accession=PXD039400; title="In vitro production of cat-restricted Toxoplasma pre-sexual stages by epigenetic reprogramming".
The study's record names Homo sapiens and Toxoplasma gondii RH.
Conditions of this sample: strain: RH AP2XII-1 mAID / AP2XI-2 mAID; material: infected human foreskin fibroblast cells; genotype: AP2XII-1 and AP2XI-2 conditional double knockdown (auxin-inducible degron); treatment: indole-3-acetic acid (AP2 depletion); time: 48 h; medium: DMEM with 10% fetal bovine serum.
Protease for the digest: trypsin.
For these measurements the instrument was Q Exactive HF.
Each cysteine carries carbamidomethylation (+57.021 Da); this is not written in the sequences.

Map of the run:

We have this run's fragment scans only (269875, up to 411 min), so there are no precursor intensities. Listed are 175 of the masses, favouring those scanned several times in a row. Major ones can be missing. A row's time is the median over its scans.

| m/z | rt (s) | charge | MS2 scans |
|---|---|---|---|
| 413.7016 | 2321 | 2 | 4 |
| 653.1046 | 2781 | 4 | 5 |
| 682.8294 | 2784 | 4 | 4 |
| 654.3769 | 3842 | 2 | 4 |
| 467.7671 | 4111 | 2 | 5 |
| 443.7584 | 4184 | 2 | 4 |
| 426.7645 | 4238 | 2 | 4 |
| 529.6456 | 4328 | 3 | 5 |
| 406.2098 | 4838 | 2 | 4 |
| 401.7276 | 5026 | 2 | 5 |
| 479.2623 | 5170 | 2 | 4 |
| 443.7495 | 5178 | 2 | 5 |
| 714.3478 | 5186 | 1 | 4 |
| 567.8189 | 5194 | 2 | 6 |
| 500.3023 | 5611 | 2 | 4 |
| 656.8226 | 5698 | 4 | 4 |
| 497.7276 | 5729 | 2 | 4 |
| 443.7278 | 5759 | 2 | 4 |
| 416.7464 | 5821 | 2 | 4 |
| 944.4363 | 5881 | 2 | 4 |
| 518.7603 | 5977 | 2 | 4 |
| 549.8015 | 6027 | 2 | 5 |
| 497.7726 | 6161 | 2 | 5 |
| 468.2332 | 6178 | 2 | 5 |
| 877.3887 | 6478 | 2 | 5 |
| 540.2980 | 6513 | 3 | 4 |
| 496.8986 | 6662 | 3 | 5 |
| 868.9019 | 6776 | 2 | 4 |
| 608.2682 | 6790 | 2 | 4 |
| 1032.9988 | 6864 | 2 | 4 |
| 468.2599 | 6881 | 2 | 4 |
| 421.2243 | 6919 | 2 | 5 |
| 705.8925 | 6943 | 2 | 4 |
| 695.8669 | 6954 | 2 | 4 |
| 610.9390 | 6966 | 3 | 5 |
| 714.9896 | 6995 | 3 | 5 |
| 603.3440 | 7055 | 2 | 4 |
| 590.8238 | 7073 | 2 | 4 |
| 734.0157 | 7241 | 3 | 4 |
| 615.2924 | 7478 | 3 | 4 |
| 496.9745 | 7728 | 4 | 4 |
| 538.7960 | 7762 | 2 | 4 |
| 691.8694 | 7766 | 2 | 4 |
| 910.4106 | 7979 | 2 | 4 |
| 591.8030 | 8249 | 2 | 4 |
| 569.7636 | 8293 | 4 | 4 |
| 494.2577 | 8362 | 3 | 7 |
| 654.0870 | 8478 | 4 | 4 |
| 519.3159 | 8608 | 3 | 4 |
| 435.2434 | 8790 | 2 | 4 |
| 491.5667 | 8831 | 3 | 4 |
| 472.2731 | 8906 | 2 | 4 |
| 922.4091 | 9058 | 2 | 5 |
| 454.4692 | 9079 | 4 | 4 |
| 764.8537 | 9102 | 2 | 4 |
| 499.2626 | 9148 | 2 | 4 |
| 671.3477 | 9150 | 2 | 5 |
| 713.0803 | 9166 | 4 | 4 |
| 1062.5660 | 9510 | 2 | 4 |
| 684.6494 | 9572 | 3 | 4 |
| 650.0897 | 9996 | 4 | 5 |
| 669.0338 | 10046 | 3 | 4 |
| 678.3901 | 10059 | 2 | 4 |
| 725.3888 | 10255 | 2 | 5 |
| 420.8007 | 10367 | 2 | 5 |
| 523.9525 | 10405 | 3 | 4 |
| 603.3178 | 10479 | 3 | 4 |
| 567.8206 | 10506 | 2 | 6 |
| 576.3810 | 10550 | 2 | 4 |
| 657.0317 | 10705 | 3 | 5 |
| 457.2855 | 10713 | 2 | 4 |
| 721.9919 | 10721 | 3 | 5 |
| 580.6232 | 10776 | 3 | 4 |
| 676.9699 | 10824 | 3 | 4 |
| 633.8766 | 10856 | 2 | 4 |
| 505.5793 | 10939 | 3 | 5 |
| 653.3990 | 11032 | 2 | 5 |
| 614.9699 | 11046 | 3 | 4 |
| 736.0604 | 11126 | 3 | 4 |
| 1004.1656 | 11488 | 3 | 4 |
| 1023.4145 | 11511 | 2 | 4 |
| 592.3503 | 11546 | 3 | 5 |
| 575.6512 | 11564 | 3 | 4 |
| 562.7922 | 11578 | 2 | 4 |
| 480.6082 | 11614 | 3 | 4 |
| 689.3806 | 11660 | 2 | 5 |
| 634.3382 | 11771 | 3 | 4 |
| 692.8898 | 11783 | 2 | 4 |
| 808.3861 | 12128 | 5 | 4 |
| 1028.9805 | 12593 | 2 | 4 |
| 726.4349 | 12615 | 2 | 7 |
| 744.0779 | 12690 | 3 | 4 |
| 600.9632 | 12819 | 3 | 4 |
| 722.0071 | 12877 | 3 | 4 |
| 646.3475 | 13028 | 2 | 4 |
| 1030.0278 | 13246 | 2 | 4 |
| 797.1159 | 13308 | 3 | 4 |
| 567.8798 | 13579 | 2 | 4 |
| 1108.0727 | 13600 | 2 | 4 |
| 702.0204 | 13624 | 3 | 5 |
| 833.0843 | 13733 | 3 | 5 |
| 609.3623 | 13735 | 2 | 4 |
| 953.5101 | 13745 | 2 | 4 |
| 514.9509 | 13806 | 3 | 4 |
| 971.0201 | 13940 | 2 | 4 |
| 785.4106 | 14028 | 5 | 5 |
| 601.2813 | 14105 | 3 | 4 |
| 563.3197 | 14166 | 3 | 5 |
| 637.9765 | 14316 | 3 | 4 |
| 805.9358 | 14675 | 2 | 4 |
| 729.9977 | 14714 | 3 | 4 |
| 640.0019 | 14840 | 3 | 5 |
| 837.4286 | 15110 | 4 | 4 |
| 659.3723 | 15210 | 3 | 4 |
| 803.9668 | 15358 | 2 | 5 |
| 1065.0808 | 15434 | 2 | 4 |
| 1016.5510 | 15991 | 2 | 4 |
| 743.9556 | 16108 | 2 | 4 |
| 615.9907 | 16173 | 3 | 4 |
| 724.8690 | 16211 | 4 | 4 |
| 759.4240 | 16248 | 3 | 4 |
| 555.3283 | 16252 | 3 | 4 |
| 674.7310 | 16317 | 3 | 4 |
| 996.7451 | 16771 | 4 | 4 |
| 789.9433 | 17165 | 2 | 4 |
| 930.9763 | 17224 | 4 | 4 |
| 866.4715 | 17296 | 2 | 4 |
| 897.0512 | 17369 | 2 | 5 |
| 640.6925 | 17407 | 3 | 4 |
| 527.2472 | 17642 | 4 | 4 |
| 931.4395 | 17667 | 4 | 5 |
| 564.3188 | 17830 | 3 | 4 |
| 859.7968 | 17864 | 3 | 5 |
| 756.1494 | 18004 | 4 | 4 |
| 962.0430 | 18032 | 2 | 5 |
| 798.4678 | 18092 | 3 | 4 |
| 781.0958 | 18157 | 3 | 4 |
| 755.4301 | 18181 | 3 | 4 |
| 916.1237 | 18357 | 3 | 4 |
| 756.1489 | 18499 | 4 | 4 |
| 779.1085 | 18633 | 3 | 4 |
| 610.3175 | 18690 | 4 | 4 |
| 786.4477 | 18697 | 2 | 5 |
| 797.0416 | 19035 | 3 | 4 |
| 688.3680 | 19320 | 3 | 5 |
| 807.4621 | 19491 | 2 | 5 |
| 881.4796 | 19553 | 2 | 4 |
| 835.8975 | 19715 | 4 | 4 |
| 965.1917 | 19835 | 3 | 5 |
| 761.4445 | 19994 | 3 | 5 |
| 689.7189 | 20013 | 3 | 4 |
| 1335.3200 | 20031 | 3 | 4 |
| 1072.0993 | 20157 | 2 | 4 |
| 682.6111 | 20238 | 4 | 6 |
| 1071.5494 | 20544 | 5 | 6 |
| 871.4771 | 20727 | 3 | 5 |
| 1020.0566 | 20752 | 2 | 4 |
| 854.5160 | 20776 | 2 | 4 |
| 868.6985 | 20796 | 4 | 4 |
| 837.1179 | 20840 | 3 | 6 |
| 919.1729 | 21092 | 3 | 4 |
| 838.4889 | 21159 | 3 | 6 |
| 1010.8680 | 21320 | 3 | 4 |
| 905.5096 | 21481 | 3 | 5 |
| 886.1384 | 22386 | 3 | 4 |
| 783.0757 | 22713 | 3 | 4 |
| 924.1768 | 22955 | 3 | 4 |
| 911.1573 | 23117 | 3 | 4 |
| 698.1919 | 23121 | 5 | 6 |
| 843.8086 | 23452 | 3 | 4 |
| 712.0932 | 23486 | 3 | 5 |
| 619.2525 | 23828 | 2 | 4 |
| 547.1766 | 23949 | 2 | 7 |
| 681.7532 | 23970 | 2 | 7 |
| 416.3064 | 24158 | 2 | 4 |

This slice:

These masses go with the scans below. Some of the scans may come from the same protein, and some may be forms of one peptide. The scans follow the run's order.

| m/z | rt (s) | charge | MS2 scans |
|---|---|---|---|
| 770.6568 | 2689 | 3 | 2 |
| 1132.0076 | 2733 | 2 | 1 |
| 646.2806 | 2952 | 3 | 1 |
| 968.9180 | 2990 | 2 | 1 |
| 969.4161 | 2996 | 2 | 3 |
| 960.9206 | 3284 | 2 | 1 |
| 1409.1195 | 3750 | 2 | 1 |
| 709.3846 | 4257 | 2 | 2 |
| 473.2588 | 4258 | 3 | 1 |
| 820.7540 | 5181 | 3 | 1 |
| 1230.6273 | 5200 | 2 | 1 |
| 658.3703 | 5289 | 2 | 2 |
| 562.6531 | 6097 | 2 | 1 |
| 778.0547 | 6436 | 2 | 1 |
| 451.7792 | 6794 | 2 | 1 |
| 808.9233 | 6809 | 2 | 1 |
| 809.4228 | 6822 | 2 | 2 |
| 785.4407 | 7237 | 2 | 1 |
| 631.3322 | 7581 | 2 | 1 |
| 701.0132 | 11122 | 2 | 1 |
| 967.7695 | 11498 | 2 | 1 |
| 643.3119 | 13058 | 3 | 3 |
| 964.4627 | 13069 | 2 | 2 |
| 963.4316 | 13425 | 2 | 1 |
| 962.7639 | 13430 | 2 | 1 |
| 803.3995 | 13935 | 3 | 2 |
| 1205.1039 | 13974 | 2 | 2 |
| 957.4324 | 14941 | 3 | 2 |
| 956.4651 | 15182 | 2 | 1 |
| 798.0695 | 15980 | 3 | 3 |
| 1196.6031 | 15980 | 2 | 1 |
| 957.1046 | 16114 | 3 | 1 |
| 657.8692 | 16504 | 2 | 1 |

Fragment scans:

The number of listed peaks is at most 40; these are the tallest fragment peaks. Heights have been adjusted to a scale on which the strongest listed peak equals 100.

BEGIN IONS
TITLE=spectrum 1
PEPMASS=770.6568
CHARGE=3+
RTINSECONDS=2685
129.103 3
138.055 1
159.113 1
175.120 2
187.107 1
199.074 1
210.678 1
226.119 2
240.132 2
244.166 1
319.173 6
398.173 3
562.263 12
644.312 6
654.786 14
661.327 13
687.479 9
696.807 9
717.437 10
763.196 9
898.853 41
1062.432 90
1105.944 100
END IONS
What each peak is: a2 (159.113), y1 (175.120), b2 (187.107), b3-H2O (226.119), y3 (319.173), b5-NH3 (398.173), y6 (562.263), y7-NH3 (644.312), y7 (661.327), y13²⁺ (696.807), y16²⁺ (898.853), y20²⁺ (1062.432), y21²⁺ (1105.944)
Call: VSGGNVCEDRETDDDVGADGSR - fairly high, 90%
From: Dense granular protein GRA10 (TGVEG_268900, B9Q5A4, Toxoplasma gondii)

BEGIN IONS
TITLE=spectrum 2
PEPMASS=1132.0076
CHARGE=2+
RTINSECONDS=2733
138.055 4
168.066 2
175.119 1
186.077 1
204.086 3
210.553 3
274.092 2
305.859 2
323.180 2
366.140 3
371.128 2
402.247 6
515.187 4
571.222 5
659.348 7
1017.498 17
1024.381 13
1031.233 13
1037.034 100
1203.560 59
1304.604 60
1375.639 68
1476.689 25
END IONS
What each peak is: y1 (175.119), y3 (402.247), y5 (659.348), y8 (1017.498), y10 (1203.560), y11 (1304.604), y12 (1375.639), y13 (1476.689)
Call: DGTGNSGPTTATGETEQQEQVR - fairly high, 90%
From: Dense granular protein GRA10 (TGVEG_268900, B9Q5A4, Toxoplasma gondii)

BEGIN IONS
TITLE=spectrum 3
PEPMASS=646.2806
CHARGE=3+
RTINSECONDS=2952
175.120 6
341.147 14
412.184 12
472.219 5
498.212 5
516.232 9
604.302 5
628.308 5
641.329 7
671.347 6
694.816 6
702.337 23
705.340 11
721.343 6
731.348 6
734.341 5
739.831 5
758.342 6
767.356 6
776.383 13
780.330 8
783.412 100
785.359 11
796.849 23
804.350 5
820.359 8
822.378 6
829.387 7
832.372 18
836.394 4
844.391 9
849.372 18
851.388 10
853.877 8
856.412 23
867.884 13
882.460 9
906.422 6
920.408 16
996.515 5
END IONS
What each peak is: y1 (175.120), b4-H2O (498.212), y7 (702.337), y8 (849.372), y9-CH4SO (856.412), y9 (920.408)
Call: QQQMMNQQAM[Oxidation]GGPQGMR - fairly high, 90%
From: CELF family protein, putative (BN1205_059020, A0A0F7UNU4, Toxoplasma gondii)

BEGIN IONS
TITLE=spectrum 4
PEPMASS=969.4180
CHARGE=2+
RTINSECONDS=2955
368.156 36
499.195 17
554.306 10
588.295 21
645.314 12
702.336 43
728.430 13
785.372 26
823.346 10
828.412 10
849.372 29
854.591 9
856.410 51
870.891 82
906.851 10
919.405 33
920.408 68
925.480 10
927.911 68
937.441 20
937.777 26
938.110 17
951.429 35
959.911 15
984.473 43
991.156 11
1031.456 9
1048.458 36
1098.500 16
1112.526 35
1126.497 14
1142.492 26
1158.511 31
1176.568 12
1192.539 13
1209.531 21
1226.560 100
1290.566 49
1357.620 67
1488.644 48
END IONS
What each peak is: b3-NH3 (368.156), b4-NH3 (499.195), y5 (588.295), y6 (645.314), y7 (702.336), y8-CH4SO (785.372), y8 (849.372), y9-CH4SO (856.410), y9 (920.408), prec-H2O²⁺ (959.911), y10-CH4SO (984.473), y10 (1048.458), y11-CH4SO (1112.526), y12 (1290.566), y14-CH4SO (1488.644)
Call: QQQMMNQQAM[Oxidation]GGPQGMR with an M+1 precursor - medium, 80% or Q[Deamidated]QQMMNQQAM[Oxidation]GGPQGMR - very low, 5%
The 1 Da shift has two readings: isotope or deamidation.
From: CELF family protein, putative (BN1205_059020, A0A0F7UNU4, Toxoplasma gondii)

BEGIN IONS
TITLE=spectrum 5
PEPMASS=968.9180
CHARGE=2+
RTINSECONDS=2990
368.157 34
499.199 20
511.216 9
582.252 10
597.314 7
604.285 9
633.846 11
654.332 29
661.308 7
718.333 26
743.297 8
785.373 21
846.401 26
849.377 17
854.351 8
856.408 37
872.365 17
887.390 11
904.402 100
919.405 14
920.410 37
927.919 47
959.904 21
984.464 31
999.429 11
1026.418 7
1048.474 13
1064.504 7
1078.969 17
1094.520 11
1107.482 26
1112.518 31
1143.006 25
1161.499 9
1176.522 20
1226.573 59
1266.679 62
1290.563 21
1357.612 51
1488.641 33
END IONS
What each peak is: b3-NH3 (368.157), b4-NH3 (499.199), y6-CH4SO (597.314), y5 (604.285), y7-CH4SO (654.332), y6 (661.308), y7 (718.333), b6-H2O (743.297), y8-CH4SO (785.373), y8 (849.377), y9-CH4SO (856.408), y9 (920.410), prec-H2O²⁺ (959.904), y10-CH4SO (984.464), b8-H2O (999.429), y10 (1048.474), y11 (1176.522), y12-CH4SO (1226.573), y12 (1290.563), y13-CH4SO (1357.612)
Call: QQQMMNQQAMGGPQGM[Oxidation]R - high, 99%
From: CELF family protein, putative (BN1205_059020, A0A0F7UNU4, Toxoplasma gondii)

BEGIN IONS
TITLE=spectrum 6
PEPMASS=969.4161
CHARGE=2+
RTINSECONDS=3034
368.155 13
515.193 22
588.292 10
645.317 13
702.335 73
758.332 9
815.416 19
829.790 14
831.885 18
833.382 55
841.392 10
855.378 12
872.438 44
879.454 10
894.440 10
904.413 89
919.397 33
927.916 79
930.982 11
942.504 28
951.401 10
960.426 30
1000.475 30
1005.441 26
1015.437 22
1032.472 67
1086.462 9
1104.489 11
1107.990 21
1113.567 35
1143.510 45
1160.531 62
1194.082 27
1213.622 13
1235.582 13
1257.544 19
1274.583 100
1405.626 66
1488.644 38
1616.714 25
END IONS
What each peak is: b3-NH3 (368.155), b4-NH3 (515.193), y5 (588.292), y6 (645.317), y7 (702.335), y8 (833.382), y9 (904.413), y10-NH3 (1015.437), y10 (1032.472), y11-NH3 (1143.510), y11 (1160.531), y12-NH3 (1257.544), y12 (1274.583), y13 (1405.626), y14-CH4SO (1488.644), y15-CH4SO (1616.714)
Call: QQQM[Oxidation]MNQQAMGGPQGMR with an M+1 precursor - fairly high, 90% or Q[Deamidated]QQM[Oxidation]MNQQAMGGPQGMR - very low, 5%
The 1 Da shift has two readings: isotope or deamidation.
From: CELF family protein, putative (BN1205_059020, A0A0F7UNU4, Toxoplasma gondii)

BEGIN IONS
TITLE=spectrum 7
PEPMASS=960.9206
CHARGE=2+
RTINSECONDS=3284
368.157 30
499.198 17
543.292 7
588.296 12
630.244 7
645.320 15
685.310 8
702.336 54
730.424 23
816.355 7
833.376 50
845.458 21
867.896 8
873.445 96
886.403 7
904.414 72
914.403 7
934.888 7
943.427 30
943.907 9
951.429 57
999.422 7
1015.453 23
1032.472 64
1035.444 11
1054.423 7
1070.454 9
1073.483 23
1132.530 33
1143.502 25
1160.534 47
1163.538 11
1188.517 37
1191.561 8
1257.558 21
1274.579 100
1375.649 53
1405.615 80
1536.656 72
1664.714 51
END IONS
Against scan 3, this peptide measures about 15.99 Da lighter. Recurring here: that scan's y7. Moved by the same mass: that scan's y8 to 833.376, y9 to 904.414.
What each peak is: b3-NH3 (368.157), b4-NH3 (499.198), y5 (588.296), b5-NH3 (630.244), y6 (645.320), y7-NH3 (685.310), y7 (702.336), y8-NH3 (816.355), y8 (833.376), y9 (904.414), b8-H2O (999.422), y10-NH3 (1015.453), y10 (1032.472), b9-H2O (1070.454), y11-NH3 (1143.502), y11 (1160.534), y12-NH3 (1257.558), y12 (1274.579), y13 (1405.615), y14 (1536.656), y15 (1664.714)
Call: QQQMMNQQAMGGPQGMR - high, 99%
From: CELF family protein, putative (BN1205_059020, A0A0F7UNU4, Toxoplasma gondii)

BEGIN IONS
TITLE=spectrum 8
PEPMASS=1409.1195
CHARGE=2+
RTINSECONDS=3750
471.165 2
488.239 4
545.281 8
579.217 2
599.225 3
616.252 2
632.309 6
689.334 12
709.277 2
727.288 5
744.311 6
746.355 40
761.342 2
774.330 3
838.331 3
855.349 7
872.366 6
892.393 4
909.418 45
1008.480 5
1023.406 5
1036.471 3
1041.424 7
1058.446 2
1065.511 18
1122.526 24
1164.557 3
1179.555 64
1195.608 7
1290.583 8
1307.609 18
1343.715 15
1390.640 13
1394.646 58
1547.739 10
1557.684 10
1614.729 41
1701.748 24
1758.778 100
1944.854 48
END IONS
What each peak is: b6-NH3 (471.165), y5 (545.281), b7-NH3 (599.225), b7 (616.252), y6 (632.309), y7 (689.334), b8-NH3 (727.288), b8 (744.311), y8 (746.355), b9-NH3 (855.349), b9 (872.366), y9-NH3 (892.393), y9 (909.418), y10 (1008.480), b10-NH3 (1041.424), b10 (1058.446), y11 (1065.511), y12 (1122.526), y13 (1179.555), y14-NH3 (1290.583), y14 (1307.609), y15 (1394.646), y16 (1557.684), y17 (1614.729), y18 (1701.748), y19 (1758.778), y20 (1944.854)
Call: GNAGGMQQQWGSGYSQGGGVYGGSGGQQR with an M+1 precursor - high, 99%
From: CELF family protein, putative (BN1205_059020, A0A0F7UNU4, Toxoplasma gondii)

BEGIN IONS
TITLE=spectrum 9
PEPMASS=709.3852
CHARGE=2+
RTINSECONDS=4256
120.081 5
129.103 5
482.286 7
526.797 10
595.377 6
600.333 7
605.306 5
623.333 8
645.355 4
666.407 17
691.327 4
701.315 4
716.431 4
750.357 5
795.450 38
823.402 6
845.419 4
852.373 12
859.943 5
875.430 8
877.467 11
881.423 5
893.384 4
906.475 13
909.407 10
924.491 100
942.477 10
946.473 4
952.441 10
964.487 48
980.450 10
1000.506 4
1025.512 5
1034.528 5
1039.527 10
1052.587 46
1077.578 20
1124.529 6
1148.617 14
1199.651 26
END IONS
What each peak is: immonium F (120.081), y4 (482.286), y9²⁺ (526.797), y10²⁺ (600.333), b5-H2O (605.306), y6 (666.407), y7 (795.450), b7 (823.402), y8-H2O (906.475), y8 (924.491), y9 (1052.587), y10 (1199.651)
Call: FAFKEEALHAVR - high, 99%
From: CELF family protein, putative (BN1205_059020, A0A0F7UNU4, Toxoplasma gondii)

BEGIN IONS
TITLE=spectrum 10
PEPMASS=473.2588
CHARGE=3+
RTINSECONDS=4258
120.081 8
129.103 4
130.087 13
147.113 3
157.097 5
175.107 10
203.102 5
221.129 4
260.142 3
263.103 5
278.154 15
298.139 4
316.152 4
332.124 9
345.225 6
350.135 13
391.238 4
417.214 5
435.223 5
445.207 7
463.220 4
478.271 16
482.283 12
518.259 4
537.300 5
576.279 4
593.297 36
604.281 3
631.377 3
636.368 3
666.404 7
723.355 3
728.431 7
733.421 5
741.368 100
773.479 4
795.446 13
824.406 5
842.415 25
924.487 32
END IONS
The same neutral mass as scan 9, in a different charge state and at about the same time. The peaks in common include that scan's y4, y6, y7 and y8.
What each peak is: immonium F (120.081), y3 (345.225), y4 (482.283), y6 (666.404), y7 (795.446), y8 (924.487)
Call: FAFKEEALHAVR - fairly high, 90%
From: CELF family protein, putative (BN1205_059020, A0A0F7UNU4, Toxoplasma gondii)

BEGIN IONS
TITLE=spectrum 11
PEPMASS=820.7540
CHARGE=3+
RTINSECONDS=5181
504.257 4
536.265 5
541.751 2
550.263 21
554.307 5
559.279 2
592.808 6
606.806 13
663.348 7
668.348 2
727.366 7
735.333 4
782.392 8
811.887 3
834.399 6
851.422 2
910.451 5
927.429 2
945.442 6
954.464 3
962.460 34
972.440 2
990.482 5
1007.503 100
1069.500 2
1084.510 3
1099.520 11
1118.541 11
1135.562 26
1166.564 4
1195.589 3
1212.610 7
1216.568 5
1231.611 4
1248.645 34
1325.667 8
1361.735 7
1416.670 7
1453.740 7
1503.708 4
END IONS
What each peak is: y9²⁺ (504.257), b9-NH3²⁺ (541.751), b9²⁺ (550.263), y5 (554.307), b10²⁺ (606.806), b11²⁺ (663.348), y6 (668.348), b6 (735.333), y7 (782.392), b7 (834.399), y8 (910.451), b8-NH3 (945.442), b8 (962.460), y9-NH3 (990.482), y9 (1007.503), b9 (1099.520), y10-NH3 (1118.541), y10 (1135.562), y20²⁺ (1166.564), b10-NH3 (1195.589), b10 (1212.610), y11-NH3 (1231.611), y11 (1248.645), y12 (1361.735), b12 (1453.740)
Call: KGEEQYVQHLLQPQNNPQGPR - high, 99%
From: CELF family protein, putative (BN1205_059020, A0A0F7UNU4, Toxoplasma gondii)

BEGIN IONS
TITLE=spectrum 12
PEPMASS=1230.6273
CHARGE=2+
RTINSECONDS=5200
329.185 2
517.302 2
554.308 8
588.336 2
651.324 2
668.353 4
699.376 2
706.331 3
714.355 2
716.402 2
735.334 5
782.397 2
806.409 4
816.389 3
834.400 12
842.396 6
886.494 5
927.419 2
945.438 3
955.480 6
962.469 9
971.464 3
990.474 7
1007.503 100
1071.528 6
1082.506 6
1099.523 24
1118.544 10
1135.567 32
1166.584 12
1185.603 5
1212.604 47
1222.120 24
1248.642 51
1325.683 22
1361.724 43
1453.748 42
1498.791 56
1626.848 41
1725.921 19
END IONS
Same neutral mass as scan 11, at another charge and at about the same time. Shared peaks include scan 11's y5, y6, y7, y9, y10, y11, y12 and y20²⁺.
What each peak is: y5 (554.308), y6-NH3 (651.324), y6 (668.353), b6 (735.334), y7 (782.397), a7 (806.409), b7-H2O (816.389), b7 (834.400), b8-NH3 (945.438), b8 (962.469), y9-NH3 (990.474), y9 (1007.503), a9 (1071.528), b9-NH3 (1082.506), b9 (1099.523), y10-NH3 (1118.544), y10 (1135.567), y20²⁺ (1166.584), b10 (1212.604), prec-NH3²⁺ (1222.120), y11 (1248.642), b11 (1325.683), y12 (1361.724), b12 (1453.748), y13 (1498.791), y14 (1626.848), y15 (1725.921)
Call: KGEEQYVQHLLQPQNNPQGPR - high, 99%
From: CELF family protein, putative (BN1205_059020, A0A0F7UNU4, Toxoplasma gondii)

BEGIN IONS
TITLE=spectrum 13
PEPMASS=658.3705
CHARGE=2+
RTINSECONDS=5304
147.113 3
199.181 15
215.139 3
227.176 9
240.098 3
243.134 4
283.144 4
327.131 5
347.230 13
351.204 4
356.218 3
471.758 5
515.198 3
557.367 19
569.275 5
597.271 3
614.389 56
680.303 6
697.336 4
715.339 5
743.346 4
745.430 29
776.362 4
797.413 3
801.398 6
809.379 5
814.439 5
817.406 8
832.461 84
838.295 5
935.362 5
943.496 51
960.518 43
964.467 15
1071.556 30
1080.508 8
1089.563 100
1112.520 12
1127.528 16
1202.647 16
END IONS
What each peak is: y1 (147.113), a2 (199.181), int(IT) (215.139), b2 (227.176), int(LE) (243.134), y3 (347.230), b3 (356.218), y9-H2O²⁺ (471.758), y5 (557.367), y6 (614.389), y7 (745.430), y8 (832.461), y9-NH3 (943.496), y9 (960.518), y10-H2O (1071.556), y10 (1089.563), y11 (1202.647)
Call: ILEQSMGPITVK - high, 99%
From: CELF family protein, putative (BN1205_059020, A0A0F7UNU4, Toxoplasma gondii)

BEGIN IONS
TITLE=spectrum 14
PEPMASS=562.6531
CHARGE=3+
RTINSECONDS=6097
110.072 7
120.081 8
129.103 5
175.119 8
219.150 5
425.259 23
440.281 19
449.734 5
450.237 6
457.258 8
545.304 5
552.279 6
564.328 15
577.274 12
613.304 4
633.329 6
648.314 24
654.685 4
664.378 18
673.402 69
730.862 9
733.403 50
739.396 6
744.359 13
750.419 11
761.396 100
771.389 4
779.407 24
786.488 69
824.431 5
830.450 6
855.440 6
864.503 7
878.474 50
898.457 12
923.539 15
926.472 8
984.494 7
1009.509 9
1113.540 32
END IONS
What each peak is: no assignments
Call: unidentified

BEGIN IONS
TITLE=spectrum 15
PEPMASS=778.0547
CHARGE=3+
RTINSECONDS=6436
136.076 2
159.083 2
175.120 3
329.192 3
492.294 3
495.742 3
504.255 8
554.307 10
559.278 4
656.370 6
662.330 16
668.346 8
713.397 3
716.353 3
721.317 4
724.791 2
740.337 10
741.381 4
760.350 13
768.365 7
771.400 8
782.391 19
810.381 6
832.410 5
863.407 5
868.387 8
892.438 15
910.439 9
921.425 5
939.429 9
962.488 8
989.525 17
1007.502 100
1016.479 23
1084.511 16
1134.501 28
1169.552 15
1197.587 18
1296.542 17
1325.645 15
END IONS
Relative to scan 12, this peptide measures about 128.10 Da lighter. Recurring here: scan 12's y5, y6, y7 and y9. Moved by the same mass: that scan's b10 to 1084.511 (b9 here), b11 to 1197.587 (b10 here), b12 to 1325.645 (b11 here).
What each peak is: immonium Y (136.076), y1 (175.120), y3 (329.192), int(QHLL) (492.294), y9-NH3²⁺ (495.742), y9²⁺ (504.255), y5 (554.307), y6 (668.346), y13-NH3²⁺ (741.381), y7 (782.391), y8 (910.439), y9 (1007.502), b9 (1084.511), b10 (1197.587), b11 (1325.645)
Call: GEEQYVQHLLQPQNNPQGPR - fairly high, 90%
From: CELF family protein, putative (BN1205_059020, A0A0F7UNU4, Toxoplasma gondii)

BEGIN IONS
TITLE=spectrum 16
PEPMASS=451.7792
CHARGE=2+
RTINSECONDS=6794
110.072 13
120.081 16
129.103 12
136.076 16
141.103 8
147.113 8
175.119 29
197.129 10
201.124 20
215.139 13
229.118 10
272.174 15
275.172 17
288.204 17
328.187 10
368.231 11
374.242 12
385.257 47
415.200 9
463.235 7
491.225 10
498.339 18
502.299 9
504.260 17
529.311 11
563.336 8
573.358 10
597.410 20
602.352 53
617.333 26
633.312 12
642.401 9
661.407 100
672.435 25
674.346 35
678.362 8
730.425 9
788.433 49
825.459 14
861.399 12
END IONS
What each peak is: immonium F (120.081), y1 (175.119), y2 (272.174), y3-NH3 (368.231), b3 (374.242), y3 (385.257), y5 (529.311), y6 (642.401)
Call: LFIGSIPR - high, 98%
From: CELF family protein, putative (BN1205_059020, A0A0F7UNU4, Toxoplasma gondii)
Likely interfering peptide: LWDLVAGK/2 at m/z 451.26, with y1 (147.113), y3 (275.172), b3 (415.200), y6 (602.352), y7 (788.433)

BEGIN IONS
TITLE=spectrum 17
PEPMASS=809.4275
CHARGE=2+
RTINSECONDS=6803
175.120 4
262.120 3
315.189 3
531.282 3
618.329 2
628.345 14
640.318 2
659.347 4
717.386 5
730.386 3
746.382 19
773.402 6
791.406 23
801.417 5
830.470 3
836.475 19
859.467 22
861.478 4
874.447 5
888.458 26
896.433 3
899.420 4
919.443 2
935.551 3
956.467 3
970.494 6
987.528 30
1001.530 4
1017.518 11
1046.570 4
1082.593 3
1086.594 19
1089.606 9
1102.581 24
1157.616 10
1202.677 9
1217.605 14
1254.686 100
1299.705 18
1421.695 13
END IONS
What each peak is: y1 (175.120), b2 (262.120), y6 (659.347), y7 (746.382), y8 (859.467), y9-NH3 (970.494), y9 (987.528), y10 (1086.594), y12 (1254.686)
Call: NFTPAVQLSANDAIR with an M+1 precursor - high, 99%
From: Trafficking protein particle complex subunit (BN1205_014850, A0A0F7UNC0, Toxoplasma gondii)

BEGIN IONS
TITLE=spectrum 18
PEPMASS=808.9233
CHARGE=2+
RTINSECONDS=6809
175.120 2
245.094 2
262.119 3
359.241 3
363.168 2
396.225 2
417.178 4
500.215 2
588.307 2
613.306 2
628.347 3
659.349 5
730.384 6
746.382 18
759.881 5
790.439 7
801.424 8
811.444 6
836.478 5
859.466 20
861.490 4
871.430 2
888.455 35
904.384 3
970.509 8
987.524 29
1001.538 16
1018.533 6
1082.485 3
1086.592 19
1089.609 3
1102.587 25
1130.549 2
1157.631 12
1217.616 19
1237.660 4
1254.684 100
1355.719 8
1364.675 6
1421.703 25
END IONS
What each peak is: y1 (175.120), b2-NH3 (245.094), b2 (262.119), y3 (359.241), b3 (363.168), int(PAVQ) (396.225), y5 (588.307), b6-NH3 (613.306), y6 (659.349), y7 (746.382), y8 (859.466), y9 (987.524), y10 (1086.592), y11 (1157.631), y12-NH3 (1237.660), y12 (1254.684), y13 (1355.719)
Call: NFTPAVQLSANDAIR - high, 99%
From: Trafficking protein particle complex subunit (BN1205_014850, A0A0F7UNC0, Toxoplasma gondii)
Likely interfering peptide: VPGFDTISAANEQLR/2 at m/z 809.42, with b7 (730.384), y7 (801.424), y8 (888.455), y9 (1001.538), y10 (1102.587), y11 (1217.616), y13 (1421.703)

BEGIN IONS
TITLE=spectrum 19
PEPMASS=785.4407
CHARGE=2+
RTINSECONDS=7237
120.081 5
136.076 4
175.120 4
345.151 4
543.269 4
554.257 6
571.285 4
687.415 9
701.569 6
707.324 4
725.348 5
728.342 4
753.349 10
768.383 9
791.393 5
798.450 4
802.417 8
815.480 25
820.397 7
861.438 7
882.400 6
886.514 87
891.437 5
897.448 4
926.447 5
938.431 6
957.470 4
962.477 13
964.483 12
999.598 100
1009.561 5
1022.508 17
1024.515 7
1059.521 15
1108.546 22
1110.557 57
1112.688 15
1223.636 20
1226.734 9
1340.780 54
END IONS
What each peak is: y1 (175.120), b5-NH3 (554.257), b5 (571.285), y6 (687.415), y7-NH3 (798.450), y7 (815.480), y8 (886.514), y9 (999.598), y10 (1112.688), y11 (1226.734), y12 (1340.780)
Call: TQNNLLAQNTALLR - high, 99%
From: ATP-dependent heat shock protein, putative (BN1205_083540, V5BE69, Toxoplasma gondii)

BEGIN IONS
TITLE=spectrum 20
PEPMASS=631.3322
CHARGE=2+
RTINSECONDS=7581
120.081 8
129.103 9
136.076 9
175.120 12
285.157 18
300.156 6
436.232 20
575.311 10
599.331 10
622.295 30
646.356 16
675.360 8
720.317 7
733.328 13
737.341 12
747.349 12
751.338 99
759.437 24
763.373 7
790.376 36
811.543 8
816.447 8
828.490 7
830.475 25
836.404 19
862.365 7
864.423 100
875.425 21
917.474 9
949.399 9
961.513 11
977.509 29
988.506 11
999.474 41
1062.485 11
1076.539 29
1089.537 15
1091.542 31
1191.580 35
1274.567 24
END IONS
What each peak is: immonium F (120.081), y1 (175.120), b3 (285.157), y3 (436.232), y5 (622.295), y6-H2O (733.328), y6 (751.338), y7 (864.423), y8 (977.509), y9 (1091.542)
Call: GINLIEADNFR - high, 99%
From: Trafficking protein particle complex subunit (BN1205_014850, A0A0F7UNC0, Toxoplasma gondii)

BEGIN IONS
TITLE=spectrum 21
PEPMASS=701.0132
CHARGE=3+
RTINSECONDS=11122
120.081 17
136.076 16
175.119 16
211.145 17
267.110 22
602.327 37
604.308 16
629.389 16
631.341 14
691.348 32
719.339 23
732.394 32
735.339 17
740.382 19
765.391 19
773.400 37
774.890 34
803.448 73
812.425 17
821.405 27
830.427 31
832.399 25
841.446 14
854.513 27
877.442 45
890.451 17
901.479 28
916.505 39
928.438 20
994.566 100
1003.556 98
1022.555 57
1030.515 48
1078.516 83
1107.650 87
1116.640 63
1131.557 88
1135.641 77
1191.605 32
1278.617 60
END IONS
What each peak is: immonium F (120.081), y1 (175.119), y5 (602.327), y8 (901.479), b16²⁺ (928.438), y9 (1030.515), y10 (1131.557), y11 (1278.617)
Call: TENVELHFTEEAVNEIAR - fairly high, 90%
From: ATP-dependent heat shock protein, putative (BN1205_083540, V5BE69, Toxoplasma gondii)

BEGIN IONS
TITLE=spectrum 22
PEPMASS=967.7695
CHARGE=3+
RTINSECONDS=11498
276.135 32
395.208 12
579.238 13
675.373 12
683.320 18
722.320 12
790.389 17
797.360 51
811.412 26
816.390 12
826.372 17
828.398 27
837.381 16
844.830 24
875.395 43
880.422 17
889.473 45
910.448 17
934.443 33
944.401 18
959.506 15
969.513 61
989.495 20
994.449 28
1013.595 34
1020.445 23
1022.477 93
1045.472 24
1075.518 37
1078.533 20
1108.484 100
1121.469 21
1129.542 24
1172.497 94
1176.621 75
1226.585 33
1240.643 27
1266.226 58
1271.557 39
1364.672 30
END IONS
What each peak is: b3 (276.135), y7 (683.320), y14²⁺ (722.320), y8 (797.360), y9 (944.401), y10-CH4SO (994.449), y11-CH4SO (1108.484), y11 (1172.497), y12 (1271.557)
Call: GFAFVSYDNVESAATAVNNM[Oxidation]NGFM[Oxidation]AGGK - fairly high, 90%
From: CELF family protein, putative (BN1205_059020, A0A0F7UNU4, Toxoplasma gondii)

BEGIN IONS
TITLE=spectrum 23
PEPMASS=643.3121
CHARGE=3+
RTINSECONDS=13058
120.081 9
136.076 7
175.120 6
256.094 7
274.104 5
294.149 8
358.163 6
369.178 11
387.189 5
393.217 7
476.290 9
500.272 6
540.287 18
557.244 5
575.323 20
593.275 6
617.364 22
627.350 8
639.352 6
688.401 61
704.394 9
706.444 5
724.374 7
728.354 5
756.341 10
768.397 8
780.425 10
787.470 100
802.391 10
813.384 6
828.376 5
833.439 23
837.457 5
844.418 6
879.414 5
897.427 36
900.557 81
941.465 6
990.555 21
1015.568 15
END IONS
What each peak is: immonium F (120.081), immonium Y (136.076), y2 (294.149), y3 (393.217), y4-CH4SO (476.290), y4 (540.287), b5-H2O (593.275), y5 (639.352), y6-CH4SO (704.394), b6-H2O (756.341), y6 (768.397), y7-CH4SO (833.439)
Call: QFFSTYGTVEEVFVM[Oxidation]K - fairly high, 90%
From: CELF family protein, putative (BN1205_059020, A0A0F7UNU4, Toxoplasma gondii)

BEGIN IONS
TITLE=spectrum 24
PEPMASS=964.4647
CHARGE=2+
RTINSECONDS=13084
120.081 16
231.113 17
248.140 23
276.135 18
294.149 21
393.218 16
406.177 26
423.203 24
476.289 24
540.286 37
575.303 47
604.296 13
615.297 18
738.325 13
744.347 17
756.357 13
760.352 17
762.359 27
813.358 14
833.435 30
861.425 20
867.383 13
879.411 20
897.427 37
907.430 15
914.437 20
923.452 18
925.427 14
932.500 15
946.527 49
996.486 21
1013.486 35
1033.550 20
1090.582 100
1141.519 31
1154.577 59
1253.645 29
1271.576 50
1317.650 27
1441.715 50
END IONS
Same neutral mass as scan 23, at another charge and at about the same time. The peaks in common include scan 23's y2, y3 and y4.
What each peak is: immonium F (120.081), a2 (248.140), b2 (276.135), y2 (294.149), y3 (393.218), b3-NH3 (406.177), b3 (423.203), y4-CH4SO (476.289), y4 (540.286), b7-H2O (813.358), y10-CH4SO (1090.582), y10 (1154.577), y11-CH4SO (1253.645), y11 (1317.650), y13-CH4SO (1441.715)
Call: QFFSTYGTVEEVFVM[Oxidation]K - high, 99%
From: CELF family protein, putative (BN1205_059020, A0A0F7UNU4, Toxoplasma gondii)

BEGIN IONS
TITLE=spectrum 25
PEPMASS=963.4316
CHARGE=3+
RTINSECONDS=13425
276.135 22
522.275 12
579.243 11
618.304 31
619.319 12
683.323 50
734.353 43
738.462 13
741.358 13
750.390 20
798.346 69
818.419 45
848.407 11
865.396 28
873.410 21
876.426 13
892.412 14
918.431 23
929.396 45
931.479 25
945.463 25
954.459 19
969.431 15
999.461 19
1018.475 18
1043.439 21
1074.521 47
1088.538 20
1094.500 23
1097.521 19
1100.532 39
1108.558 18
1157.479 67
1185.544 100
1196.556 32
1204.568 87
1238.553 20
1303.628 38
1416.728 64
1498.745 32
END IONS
What each peak is: b3 (276.135), b5 (522.275), y11²⁺ (579.243), y7 (683.323), y8-CH4SO (734.353), y8 (798.346), y9-CH4SO (865.396), y9 (929.396), y10 (1043.439), y11 (1157.479)
Call: GFAFVSYDNVESAATAVNNMN[Deamidated]GFM[Oxidation]AGGK with an M+2 precursor - very low, 35% or anything else - medium, 65%
From: CELF family protein, putative (BN1205_059020, A0A0F7UNU4, Toxoplasma gondii), if the peptide is right

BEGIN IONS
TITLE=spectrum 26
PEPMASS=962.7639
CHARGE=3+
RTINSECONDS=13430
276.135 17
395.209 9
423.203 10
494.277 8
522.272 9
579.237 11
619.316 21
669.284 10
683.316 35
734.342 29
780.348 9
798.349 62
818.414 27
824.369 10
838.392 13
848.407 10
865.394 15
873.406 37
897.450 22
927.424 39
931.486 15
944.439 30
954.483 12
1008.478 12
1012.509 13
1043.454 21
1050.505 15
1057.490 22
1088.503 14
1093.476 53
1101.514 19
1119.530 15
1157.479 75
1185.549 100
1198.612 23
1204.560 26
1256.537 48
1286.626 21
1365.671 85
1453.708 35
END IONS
Relative to scan 22, the neutral mass is about 15.02 Da lighter. The peaks in common include scan 22's b3 and y7. Moved by the same mass: scan 22's y11 to 1157.479, y12 to 1256.537.
What each peak is: b3 (276.135), a4 (395.209), b4 (423.203), a5 (494.277), b5 (522.272), y11²⁺ (579.237), y7-CH4SO (619.316), y7 (683.316), y8 (798.349), y9-CH4SO (865.394), y11-CH4SO (1093.476), y11 (1157.479), y12 (1256.537)
Call: GFAFVSYDNVESAATAVNNMN[Deamidated]GFM[Oxidation]AGGK - fairly high, 90%
From: CELF family protein, putative (BN1205_059020, A0A0F7UNU4, Toxoplasma gondii)

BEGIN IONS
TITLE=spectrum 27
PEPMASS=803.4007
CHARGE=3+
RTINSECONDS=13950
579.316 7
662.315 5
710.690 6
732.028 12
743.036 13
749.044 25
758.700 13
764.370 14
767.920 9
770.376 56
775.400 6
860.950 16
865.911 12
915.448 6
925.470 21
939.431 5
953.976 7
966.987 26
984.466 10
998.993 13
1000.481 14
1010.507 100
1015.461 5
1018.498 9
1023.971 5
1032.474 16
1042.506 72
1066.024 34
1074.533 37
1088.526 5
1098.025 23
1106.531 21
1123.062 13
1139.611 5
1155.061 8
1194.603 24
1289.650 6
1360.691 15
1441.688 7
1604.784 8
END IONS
What each peak is: y5 (579.316), y13²⁺ (767.920), y20³⁺ (770.376), y15²⁺ (860.950), b16²⁺ (915.448), y16²⁺ (925.470), y17-CH4SO²⁺ (966.987), y8 (984.466), y17²⁺ (998.993), y18-CH4SO²⁺ (1010.507), y18²⁺ (1042.506), y19-CH4SO²⁺ (1074.533), y19-NH3²⁺ (1098.025), y19²⁺ (1106.531), y20-CH4SO²⁺ (1123.062), y20²⁺ (1155.061), y10 (1194.603)
Call: VPQSM[Oxidation]EDAALRPIFEEFGEVK - high, 99%
From: CELF family protein, putative (BN1205_059020, A0A0F7UNU4, Toxoplasma gondii)

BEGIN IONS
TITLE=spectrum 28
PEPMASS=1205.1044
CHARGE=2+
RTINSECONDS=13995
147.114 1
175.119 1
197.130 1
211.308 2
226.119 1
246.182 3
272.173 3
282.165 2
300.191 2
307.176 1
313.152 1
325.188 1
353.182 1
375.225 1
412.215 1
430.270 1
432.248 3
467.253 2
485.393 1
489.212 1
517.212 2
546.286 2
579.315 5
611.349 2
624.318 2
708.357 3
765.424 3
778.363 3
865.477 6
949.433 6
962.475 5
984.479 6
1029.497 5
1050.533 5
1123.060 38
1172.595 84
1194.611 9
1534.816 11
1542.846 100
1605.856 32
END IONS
What each peak is: y1 (147.114), b2 (197.130), y2 (246.182), b3-H2O (307.176), int(PQS) (313.152), b3 (325.188), y3 (375.225), b4 (412.215), y4 (432.248), y5 (579.315), y6 (708.357), y8 (984.479), prec-CH4SO²⁺ (1172.595), y10 (1194.611), y13 (1534.816), y14 (1605.856)
Call: VPQSM[Oxidation]EDAALRPIFEEFGEVK with an M+1 precursor - high, 99%
From: CELF family protein, putative (BN1205_059020, A0A0F7UNU4, Toxoplasma gondii)

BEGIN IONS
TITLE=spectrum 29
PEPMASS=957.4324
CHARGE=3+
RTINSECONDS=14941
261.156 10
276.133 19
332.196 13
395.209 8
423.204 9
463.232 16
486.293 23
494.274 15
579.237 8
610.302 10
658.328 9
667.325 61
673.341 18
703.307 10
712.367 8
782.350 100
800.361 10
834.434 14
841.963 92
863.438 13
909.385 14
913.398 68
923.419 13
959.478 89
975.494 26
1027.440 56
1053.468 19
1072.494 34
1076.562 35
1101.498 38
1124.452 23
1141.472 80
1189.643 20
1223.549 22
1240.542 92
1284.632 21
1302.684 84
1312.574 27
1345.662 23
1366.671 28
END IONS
Compared with scan 26, this peptide measures about 15.99 Da lighter. Recurring here: that scan's b3 and b4. Moved by the same mass: scan 26's y7 to 667.325, y8 to 782.350, y11 to 1141.472, y12 to 1240.542.
What each peak is: y3 (261.156), b3 (276.133), y4 (332.196), a4 (395.209), b4 (423.204), y5 (463.232), y6 (610.302), y7 (667.325), y8 (782.350), y9 (913.398), y10 (1027.440), y11-NH3 (1124.452), y11 (1141.472), y12 (1240.542)
Call: GFAFVSYDNVESAATAVNNMN[Deamidated]GFMAGGK - fairly high, 90%
From: CELF family protein, putative (BN1205_059020, A0A0F7UNU4, Toxoplasma gondii)

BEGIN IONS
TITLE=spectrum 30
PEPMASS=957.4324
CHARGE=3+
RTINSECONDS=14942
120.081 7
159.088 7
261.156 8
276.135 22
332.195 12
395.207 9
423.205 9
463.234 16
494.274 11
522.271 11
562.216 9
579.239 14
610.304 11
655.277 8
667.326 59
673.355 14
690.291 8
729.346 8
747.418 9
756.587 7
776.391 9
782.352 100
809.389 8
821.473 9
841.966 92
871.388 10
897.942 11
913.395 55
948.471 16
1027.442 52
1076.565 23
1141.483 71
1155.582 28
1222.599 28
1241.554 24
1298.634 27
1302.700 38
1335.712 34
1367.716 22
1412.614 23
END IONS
Same precursor as scan 29 and at about the same time. The peaks in common include that scan's y4, y5, y6, y7, y8, y9, y10 and y11.
What each peak is: immonium F (120.081), y3 (261.156), b3 (276.135), y4 (332.195), a4 (395.207), b4 (423.205), y5 (463.234), b5 (522.271), y6 (610.304), y7 (667.326), y8 (782.352), y9 (913.395), y10 (1027.442), y11 (1141.483)
Call: GFAFVSYDNVESAATAVNNMN[Deamidated]GFMAGGK - fairly high, 90%
From: CELF family protein, putative (BN1205_059020, A0A0F7UNU4, Toxoplasma gondii)

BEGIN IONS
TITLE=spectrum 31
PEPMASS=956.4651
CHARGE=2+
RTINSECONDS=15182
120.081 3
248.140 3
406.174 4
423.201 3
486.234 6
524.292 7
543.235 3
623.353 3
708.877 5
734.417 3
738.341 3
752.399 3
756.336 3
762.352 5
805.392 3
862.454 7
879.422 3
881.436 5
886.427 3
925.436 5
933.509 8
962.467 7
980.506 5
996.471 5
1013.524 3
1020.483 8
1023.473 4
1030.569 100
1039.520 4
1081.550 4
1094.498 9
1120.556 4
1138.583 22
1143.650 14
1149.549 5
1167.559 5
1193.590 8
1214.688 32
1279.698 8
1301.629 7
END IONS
Compared with scan 23, the neutral mass is about 16.00 Da lighter. Moved by the same mass: scan 23's y4 to 524.292, y5 to 623.353, y6 to 752.399.
What each peak is: immonium F (120.081), a2 (248.140), b3-NH3 (406.174), b3 (423.201), y4 (524.292), y5 (623.353), y6 (752.399), b6-H2O (756.336), y7 (881.436), y8 (980.506), y9 (1081.550), y10-H2O (1120.556), y10 (1138.583), y11 (1301.629)
Call: QFFSTYGTVEEVFVMK - high, 99%
From: CELF family protein, putative (BN1205_059020, A0A0F7UNU4, Toxoplasma gondii)
Likely interfering peptide: GGGGFGAGPGPGGLQSGQTIALPAQGLIEFR/3 at m/z 956.50, with y6 (734.417), y8 (933.509), y9 (1030.569), y10 (1143.650), y11 (1214.688)

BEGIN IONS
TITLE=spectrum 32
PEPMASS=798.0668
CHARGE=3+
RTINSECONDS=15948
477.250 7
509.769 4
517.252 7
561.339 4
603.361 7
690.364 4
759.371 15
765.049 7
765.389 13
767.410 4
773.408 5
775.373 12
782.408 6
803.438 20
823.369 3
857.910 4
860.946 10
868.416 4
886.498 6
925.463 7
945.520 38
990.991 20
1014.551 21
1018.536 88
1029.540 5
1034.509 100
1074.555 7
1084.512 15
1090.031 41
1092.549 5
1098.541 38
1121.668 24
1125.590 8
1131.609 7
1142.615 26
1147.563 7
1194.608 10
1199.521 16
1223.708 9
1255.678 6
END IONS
Against scan 27, the neutral mass is about 16.00 Da lighter. Recurring here: that scan's y10, y15²⁺ and y16²⁺. Shifted by that mass, divided by the ion's charge: scan 27's y17²⁺ to 990.991, y18²⁺ to 1034.509, y19²⁺ to 1098.541, y20³⁺ to 765.049.
What each peak is: y20³⁺ (765.049), y20³⁺ 13C (765.389), y14²⁺ (803.438), y15²⁺ (860.946), y16²⁺ (925.463), y17²⁺ (990.991), y18²⁺ (1034.509), y19-NH3²⁺ (1090.031), y19²⁺ (1098.541), y10 (1194.608)
Call: VPQSMEDAALRPIFEEFGEVK - fairly high, 90%
From: CELF family protein, putative (BN1205_059020, A0A0F7UNU4, Toxoplasma gondii)

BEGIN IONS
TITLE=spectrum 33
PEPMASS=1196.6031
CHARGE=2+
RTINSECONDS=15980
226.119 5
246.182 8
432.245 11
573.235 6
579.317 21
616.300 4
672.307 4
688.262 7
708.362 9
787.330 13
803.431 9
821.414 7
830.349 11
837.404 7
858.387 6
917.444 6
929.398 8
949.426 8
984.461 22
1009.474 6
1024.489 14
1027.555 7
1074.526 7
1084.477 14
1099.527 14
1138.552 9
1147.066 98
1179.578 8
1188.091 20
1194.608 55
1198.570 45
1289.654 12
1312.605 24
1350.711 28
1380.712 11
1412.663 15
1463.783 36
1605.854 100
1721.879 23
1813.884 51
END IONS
Against scan 27, this peptide measures about 15.99 Da lighter. The peaks in common include that scan's y5, y8 and y10. Shifted by that mass, divided by the ion's charge: scan 27's y20²⁺ to 1147.066.
What each peak is: int(PQ) (226.119), y2 (246.182), y4 (432.245), int(PQSME) (573.235), y5 (579.317), int(PIFEE) (616.300), b6 (672.307), int(PQSMED) (688.262), y6 (708.362), b7 (787.330), y14²⁺ (803.431), y7 (837.404), b9 (929.398), y8 (984.461), b18²⁺ (1009.474), b10-H2O (1024.489), y20-NH3²⁺ (1138.552), y20²⁺ (1147.066), prec-NH3²⁺ (1188.091), y10 (1194.608), b11 (1198.570), y11 (1350.711), y12 (1463.783), y14 (1605.854), b16 (1813.884)
Call: VPQSMEDAALRPIFEEFGEVK - high, 99%
From: CELF family protein, putative (BN1205_059020, A0A0F7UNU4, Toxoplasma gondii)

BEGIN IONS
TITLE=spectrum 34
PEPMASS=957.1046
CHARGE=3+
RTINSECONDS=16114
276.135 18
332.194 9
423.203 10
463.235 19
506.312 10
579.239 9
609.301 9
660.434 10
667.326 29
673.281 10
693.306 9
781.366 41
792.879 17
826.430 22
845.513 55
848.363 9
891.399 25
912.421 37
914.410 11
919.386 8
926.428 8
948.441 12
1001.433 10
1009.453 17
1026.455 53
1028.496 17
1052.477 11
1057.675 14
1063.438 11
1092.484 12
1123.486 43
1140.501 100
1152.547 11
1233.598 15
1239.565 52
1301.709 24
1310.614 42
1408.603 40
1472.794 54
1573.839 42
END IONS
Against scan 29, this peptide measures about 0.98 Da lighter. Recurring here: scan 29's b3, b4, y4, y5 and y7. Shifted by that mass: scan 29's y8 to 781.366, y9 to 912.421, y10 to 1026.455, y11 to 1140.501, y12 to 1239.565.
What each peak is: b3 (276.135), y4 (332.194), b4 (423.203), y5 (463.235), b6 (609.301), y7 (667.326), y8 (781.366), y9 (912.421), y19-NH3²⁺ (926.428), b9 (1001.433), y10 (1026.455), y11-NH3 (1123.486), y11 (1140.501), y12 (1239.565), y13 (1310.614)
Call: GFAFVSYDNVESAATAVNNMNGFMAGGK - fairly high, 90%
From: CELF family protein, putative (BN1205_059020, A0A0F7UNU4, Toxoplasma gondii)

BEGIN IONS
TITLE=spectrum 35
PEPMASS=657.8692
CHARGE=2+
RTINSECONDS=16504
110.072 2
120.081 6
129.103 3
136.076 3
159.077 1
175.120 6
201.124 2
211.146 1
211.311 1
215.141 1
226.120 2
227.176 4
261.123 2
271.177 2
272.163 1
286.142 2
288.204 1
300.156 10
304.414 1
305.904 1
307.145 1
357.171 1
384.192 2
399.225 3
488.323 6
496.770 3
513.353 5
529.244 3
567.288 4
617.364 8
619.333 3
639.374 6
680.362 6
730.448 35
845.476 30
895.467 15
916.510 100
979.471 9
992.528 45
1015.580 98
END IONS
What each peak is: a2 (159.077), y1 (175.120), int(SI) (201.124), int(II) (227.176), y2-NH3 (271.177), a3 (272.163), int(VAD) (286.142), y2 (288.204), b3 (300.156), b4 (399.225), y4 (488.323), y5 (617.364), b7-H2O (680.362), y6 (730.448), y7 (845.476), y8 (916.510), y9 (1015.580)
Call: DAIVADLESIIR - high, 99%
From: ATP-dependent heat shock protein, putative (BN1205_083540, V5BE69, Toxoplasma gondii)

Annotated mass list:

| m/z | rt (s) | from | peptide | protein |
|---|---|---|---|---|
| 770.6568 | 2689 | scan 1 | VSGGNVCEDRETDDDVGADGSR | Dense granular protein GRA10 (B9Q5A4) |
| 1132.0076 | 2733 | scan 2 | DGTGNSGPTTATGETEQQEQVR | Dense granular protein GRA10 (B9Q5A4) |
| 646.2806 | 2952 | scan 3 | QQQMMNQQAM[Oxidation]GGPQGMR | CELF family protein, putative (A0A0F7UNU4) |
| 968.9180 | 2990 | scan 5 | QQQMMNQQAMGGPQGM[Oxidation]R | CELF family protein, putative (A0A0F7UNU4) |
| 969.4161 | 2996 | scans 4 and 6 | QQQM[Oxidation]MNQQAMGGPQGMR with an M+1 precursor | CELF family protein, putative (A0A0F7UNU4) |
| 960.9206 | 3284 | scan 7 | QQQMMNQQAMGGPQGMR | CELF family protein, putative (A0A0F7UNU4) |
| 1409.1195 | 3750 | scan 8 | GNAGGMQQQWGSGYSQGGGVYGGSGGQQR with an M+1 precursor | CELF family protein, putative (A0A0F7UNU4) |
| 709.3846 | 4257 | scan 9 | FAFKEEALHAVR | CELF family protein, putative (A0A0F7UNU4) |
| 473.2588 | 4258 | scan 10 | FAFKEEALHAVR | CELF family protein, putative (A0A0F7UNU4) |
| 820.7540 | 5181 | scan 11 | KGEEQYVQHLLQPQNNPQGPR | CELF family protein, putative (A0A0F7UNU4) |
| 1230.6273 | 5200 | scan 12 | KGEEQYVQHLLQPQNNPQGPR | CELF family protein, putative (A0A0F7UNU4) |
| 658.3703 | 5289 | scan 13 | ILEQSMGPITVK | CELF family protein, putative (A0A0F7UNU4) |
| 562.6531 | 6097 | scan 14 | unknown | - |
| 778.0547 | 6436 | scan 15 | GEEQYVQHLLQPQNNPQGPR | CELF family protein, putative (A0A0F7UNU4) |
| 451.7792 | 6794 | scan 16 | LFIGSIPR | CELF family protein, putative (A0A0F7UNU4) |
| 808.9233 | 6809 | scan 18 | NFTPAVQLSANDAIR | Trafficking protein particle complex subunit (A0A0F7UNC0) |
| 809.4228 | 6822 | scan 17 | NFTPAVQLSANDAIR with an M+1 precursor | Trafficking protein particle complex subunit (A0A0F7UNC0) |
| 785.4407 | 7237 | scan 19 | TQNNLLAQNTALLR | ATP-dependent heat shock protein, putative (V5BE69) |
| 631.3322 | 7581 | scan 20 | GINLIEADNFR | Trafficking protein particle complex subunit (A0A0F7UNC0) |
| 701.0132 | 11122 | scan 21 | TENVELHFTEEAVNEIAR | ATP-dependent heat shock protein, putative (V5BE69) |
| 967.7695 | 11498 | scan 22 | GFAFVSYDNVESAATAVNNM[Oxidation]NGFM[Oxidation]AGGK | CELF family protein, putative (A0A0F7UNU4) |
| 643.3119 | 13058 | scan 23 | QFFSTYGTVEEVFVM[Oxidation]K | CELF family protein, putative (A0A0F7UNU4) |
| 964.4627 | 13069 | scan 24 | QFFSTYGTVEEVFVM[Oxidation]K | CELF family protein, putative (A0A0F7UNU4) |
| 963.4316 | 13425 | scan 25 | GFAFVSYDNVESAATAVNNMN[Deamidated]GFM[Oxidation]AGGK with an M+2 precursor (only a guess) | CELF family protein, putative (A0A0F7UNU4), if the peptide is right |
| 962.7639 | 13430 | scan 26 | GFAFVSYDNVESAATAVNNMN[Deamidated]GFM[Oxidation]AGGK | CELF family protein, putative (A0A0F7UNU4) |
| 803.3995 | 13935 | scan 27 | VPQSM[Oxidation]EDAALRPIFEEFGEVK | CELF family protein, putative (A0A0F7UNU4) |
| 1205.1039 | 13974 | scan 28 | VPQSM[Oxidation]EDAALRPIFEEFGEVK with an M+1 precursor | CELF family protein, putative (A0A0F7UNU4) |
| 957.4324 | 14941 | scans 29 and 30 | GFAFVSYDNVESAATAVNNMN[Deamidated]GFMAGGK | CELF family protein, putative (A0A0F7UNU4) |
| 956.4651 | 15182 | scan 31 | QFFSTYGTVEEVFVMK | CELF family protein, putative (A0A0F7UNU4) |
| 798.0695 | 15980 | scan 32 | VPQSMEDAALRPIFEEFGEVK | CELF family protein, putative (A0A0F7UNU4) |
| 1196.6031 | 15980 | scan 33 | VPQSMEDAALRPIFEEFGEVK | CELF family protein, putative (A0A0F7UNU4) |
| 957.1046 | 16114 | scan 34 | GFAFVSYDNVESAATAVNNMNGFMAGGK | CELF family protein, putative (A0A0F7UNU4) |
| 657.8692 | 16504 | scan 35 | DAIVADLESIIR | ATP-dependent heat shock protein, putative (V5BE69) |

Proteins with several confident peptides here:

- Scans 1 and 2: 2 peptides of Dense granular protein GRA10 (TGVEG_268900, B9Q5A4, Toxoplasma gondii). These scans cover residues 273-294 and 372-393 of its 894 residues.
- Scans 3, 4, 5, 6, 7, 8, 9, 10, 11, 12, 13, 15, 16, 22, 23, 24, 26, 27, 28, 29, 30, 31, 32, 33 and 34: 10 peptides of CELF family protein, putative (BN1205_059020, A0A0F7UNU4, Toxoplasma gondii). These scans cover residues 44-64, 103-114, 139-146, 155-170, 185-196, 223-239, 387-414 and 422-471 of its 475 residues. Scan 25 may belong here too.
- Scans 17, 18 and 20: 2 peptides of Trafficking protein particle complex subunit (BN1205_014850, A0A0F7UNC0, Toxoplasma gondii). These scans cover residues 18-32 and 65-75 of its 146 residues.
- Scans 19, 21 and 35: 3 peptides of ATP-dependent heat shock protein, putative (BN1205_083540, V5BE69, Toxoplasma gondii). These scans cover residues 673-684 and 841-872 of its 938 residues.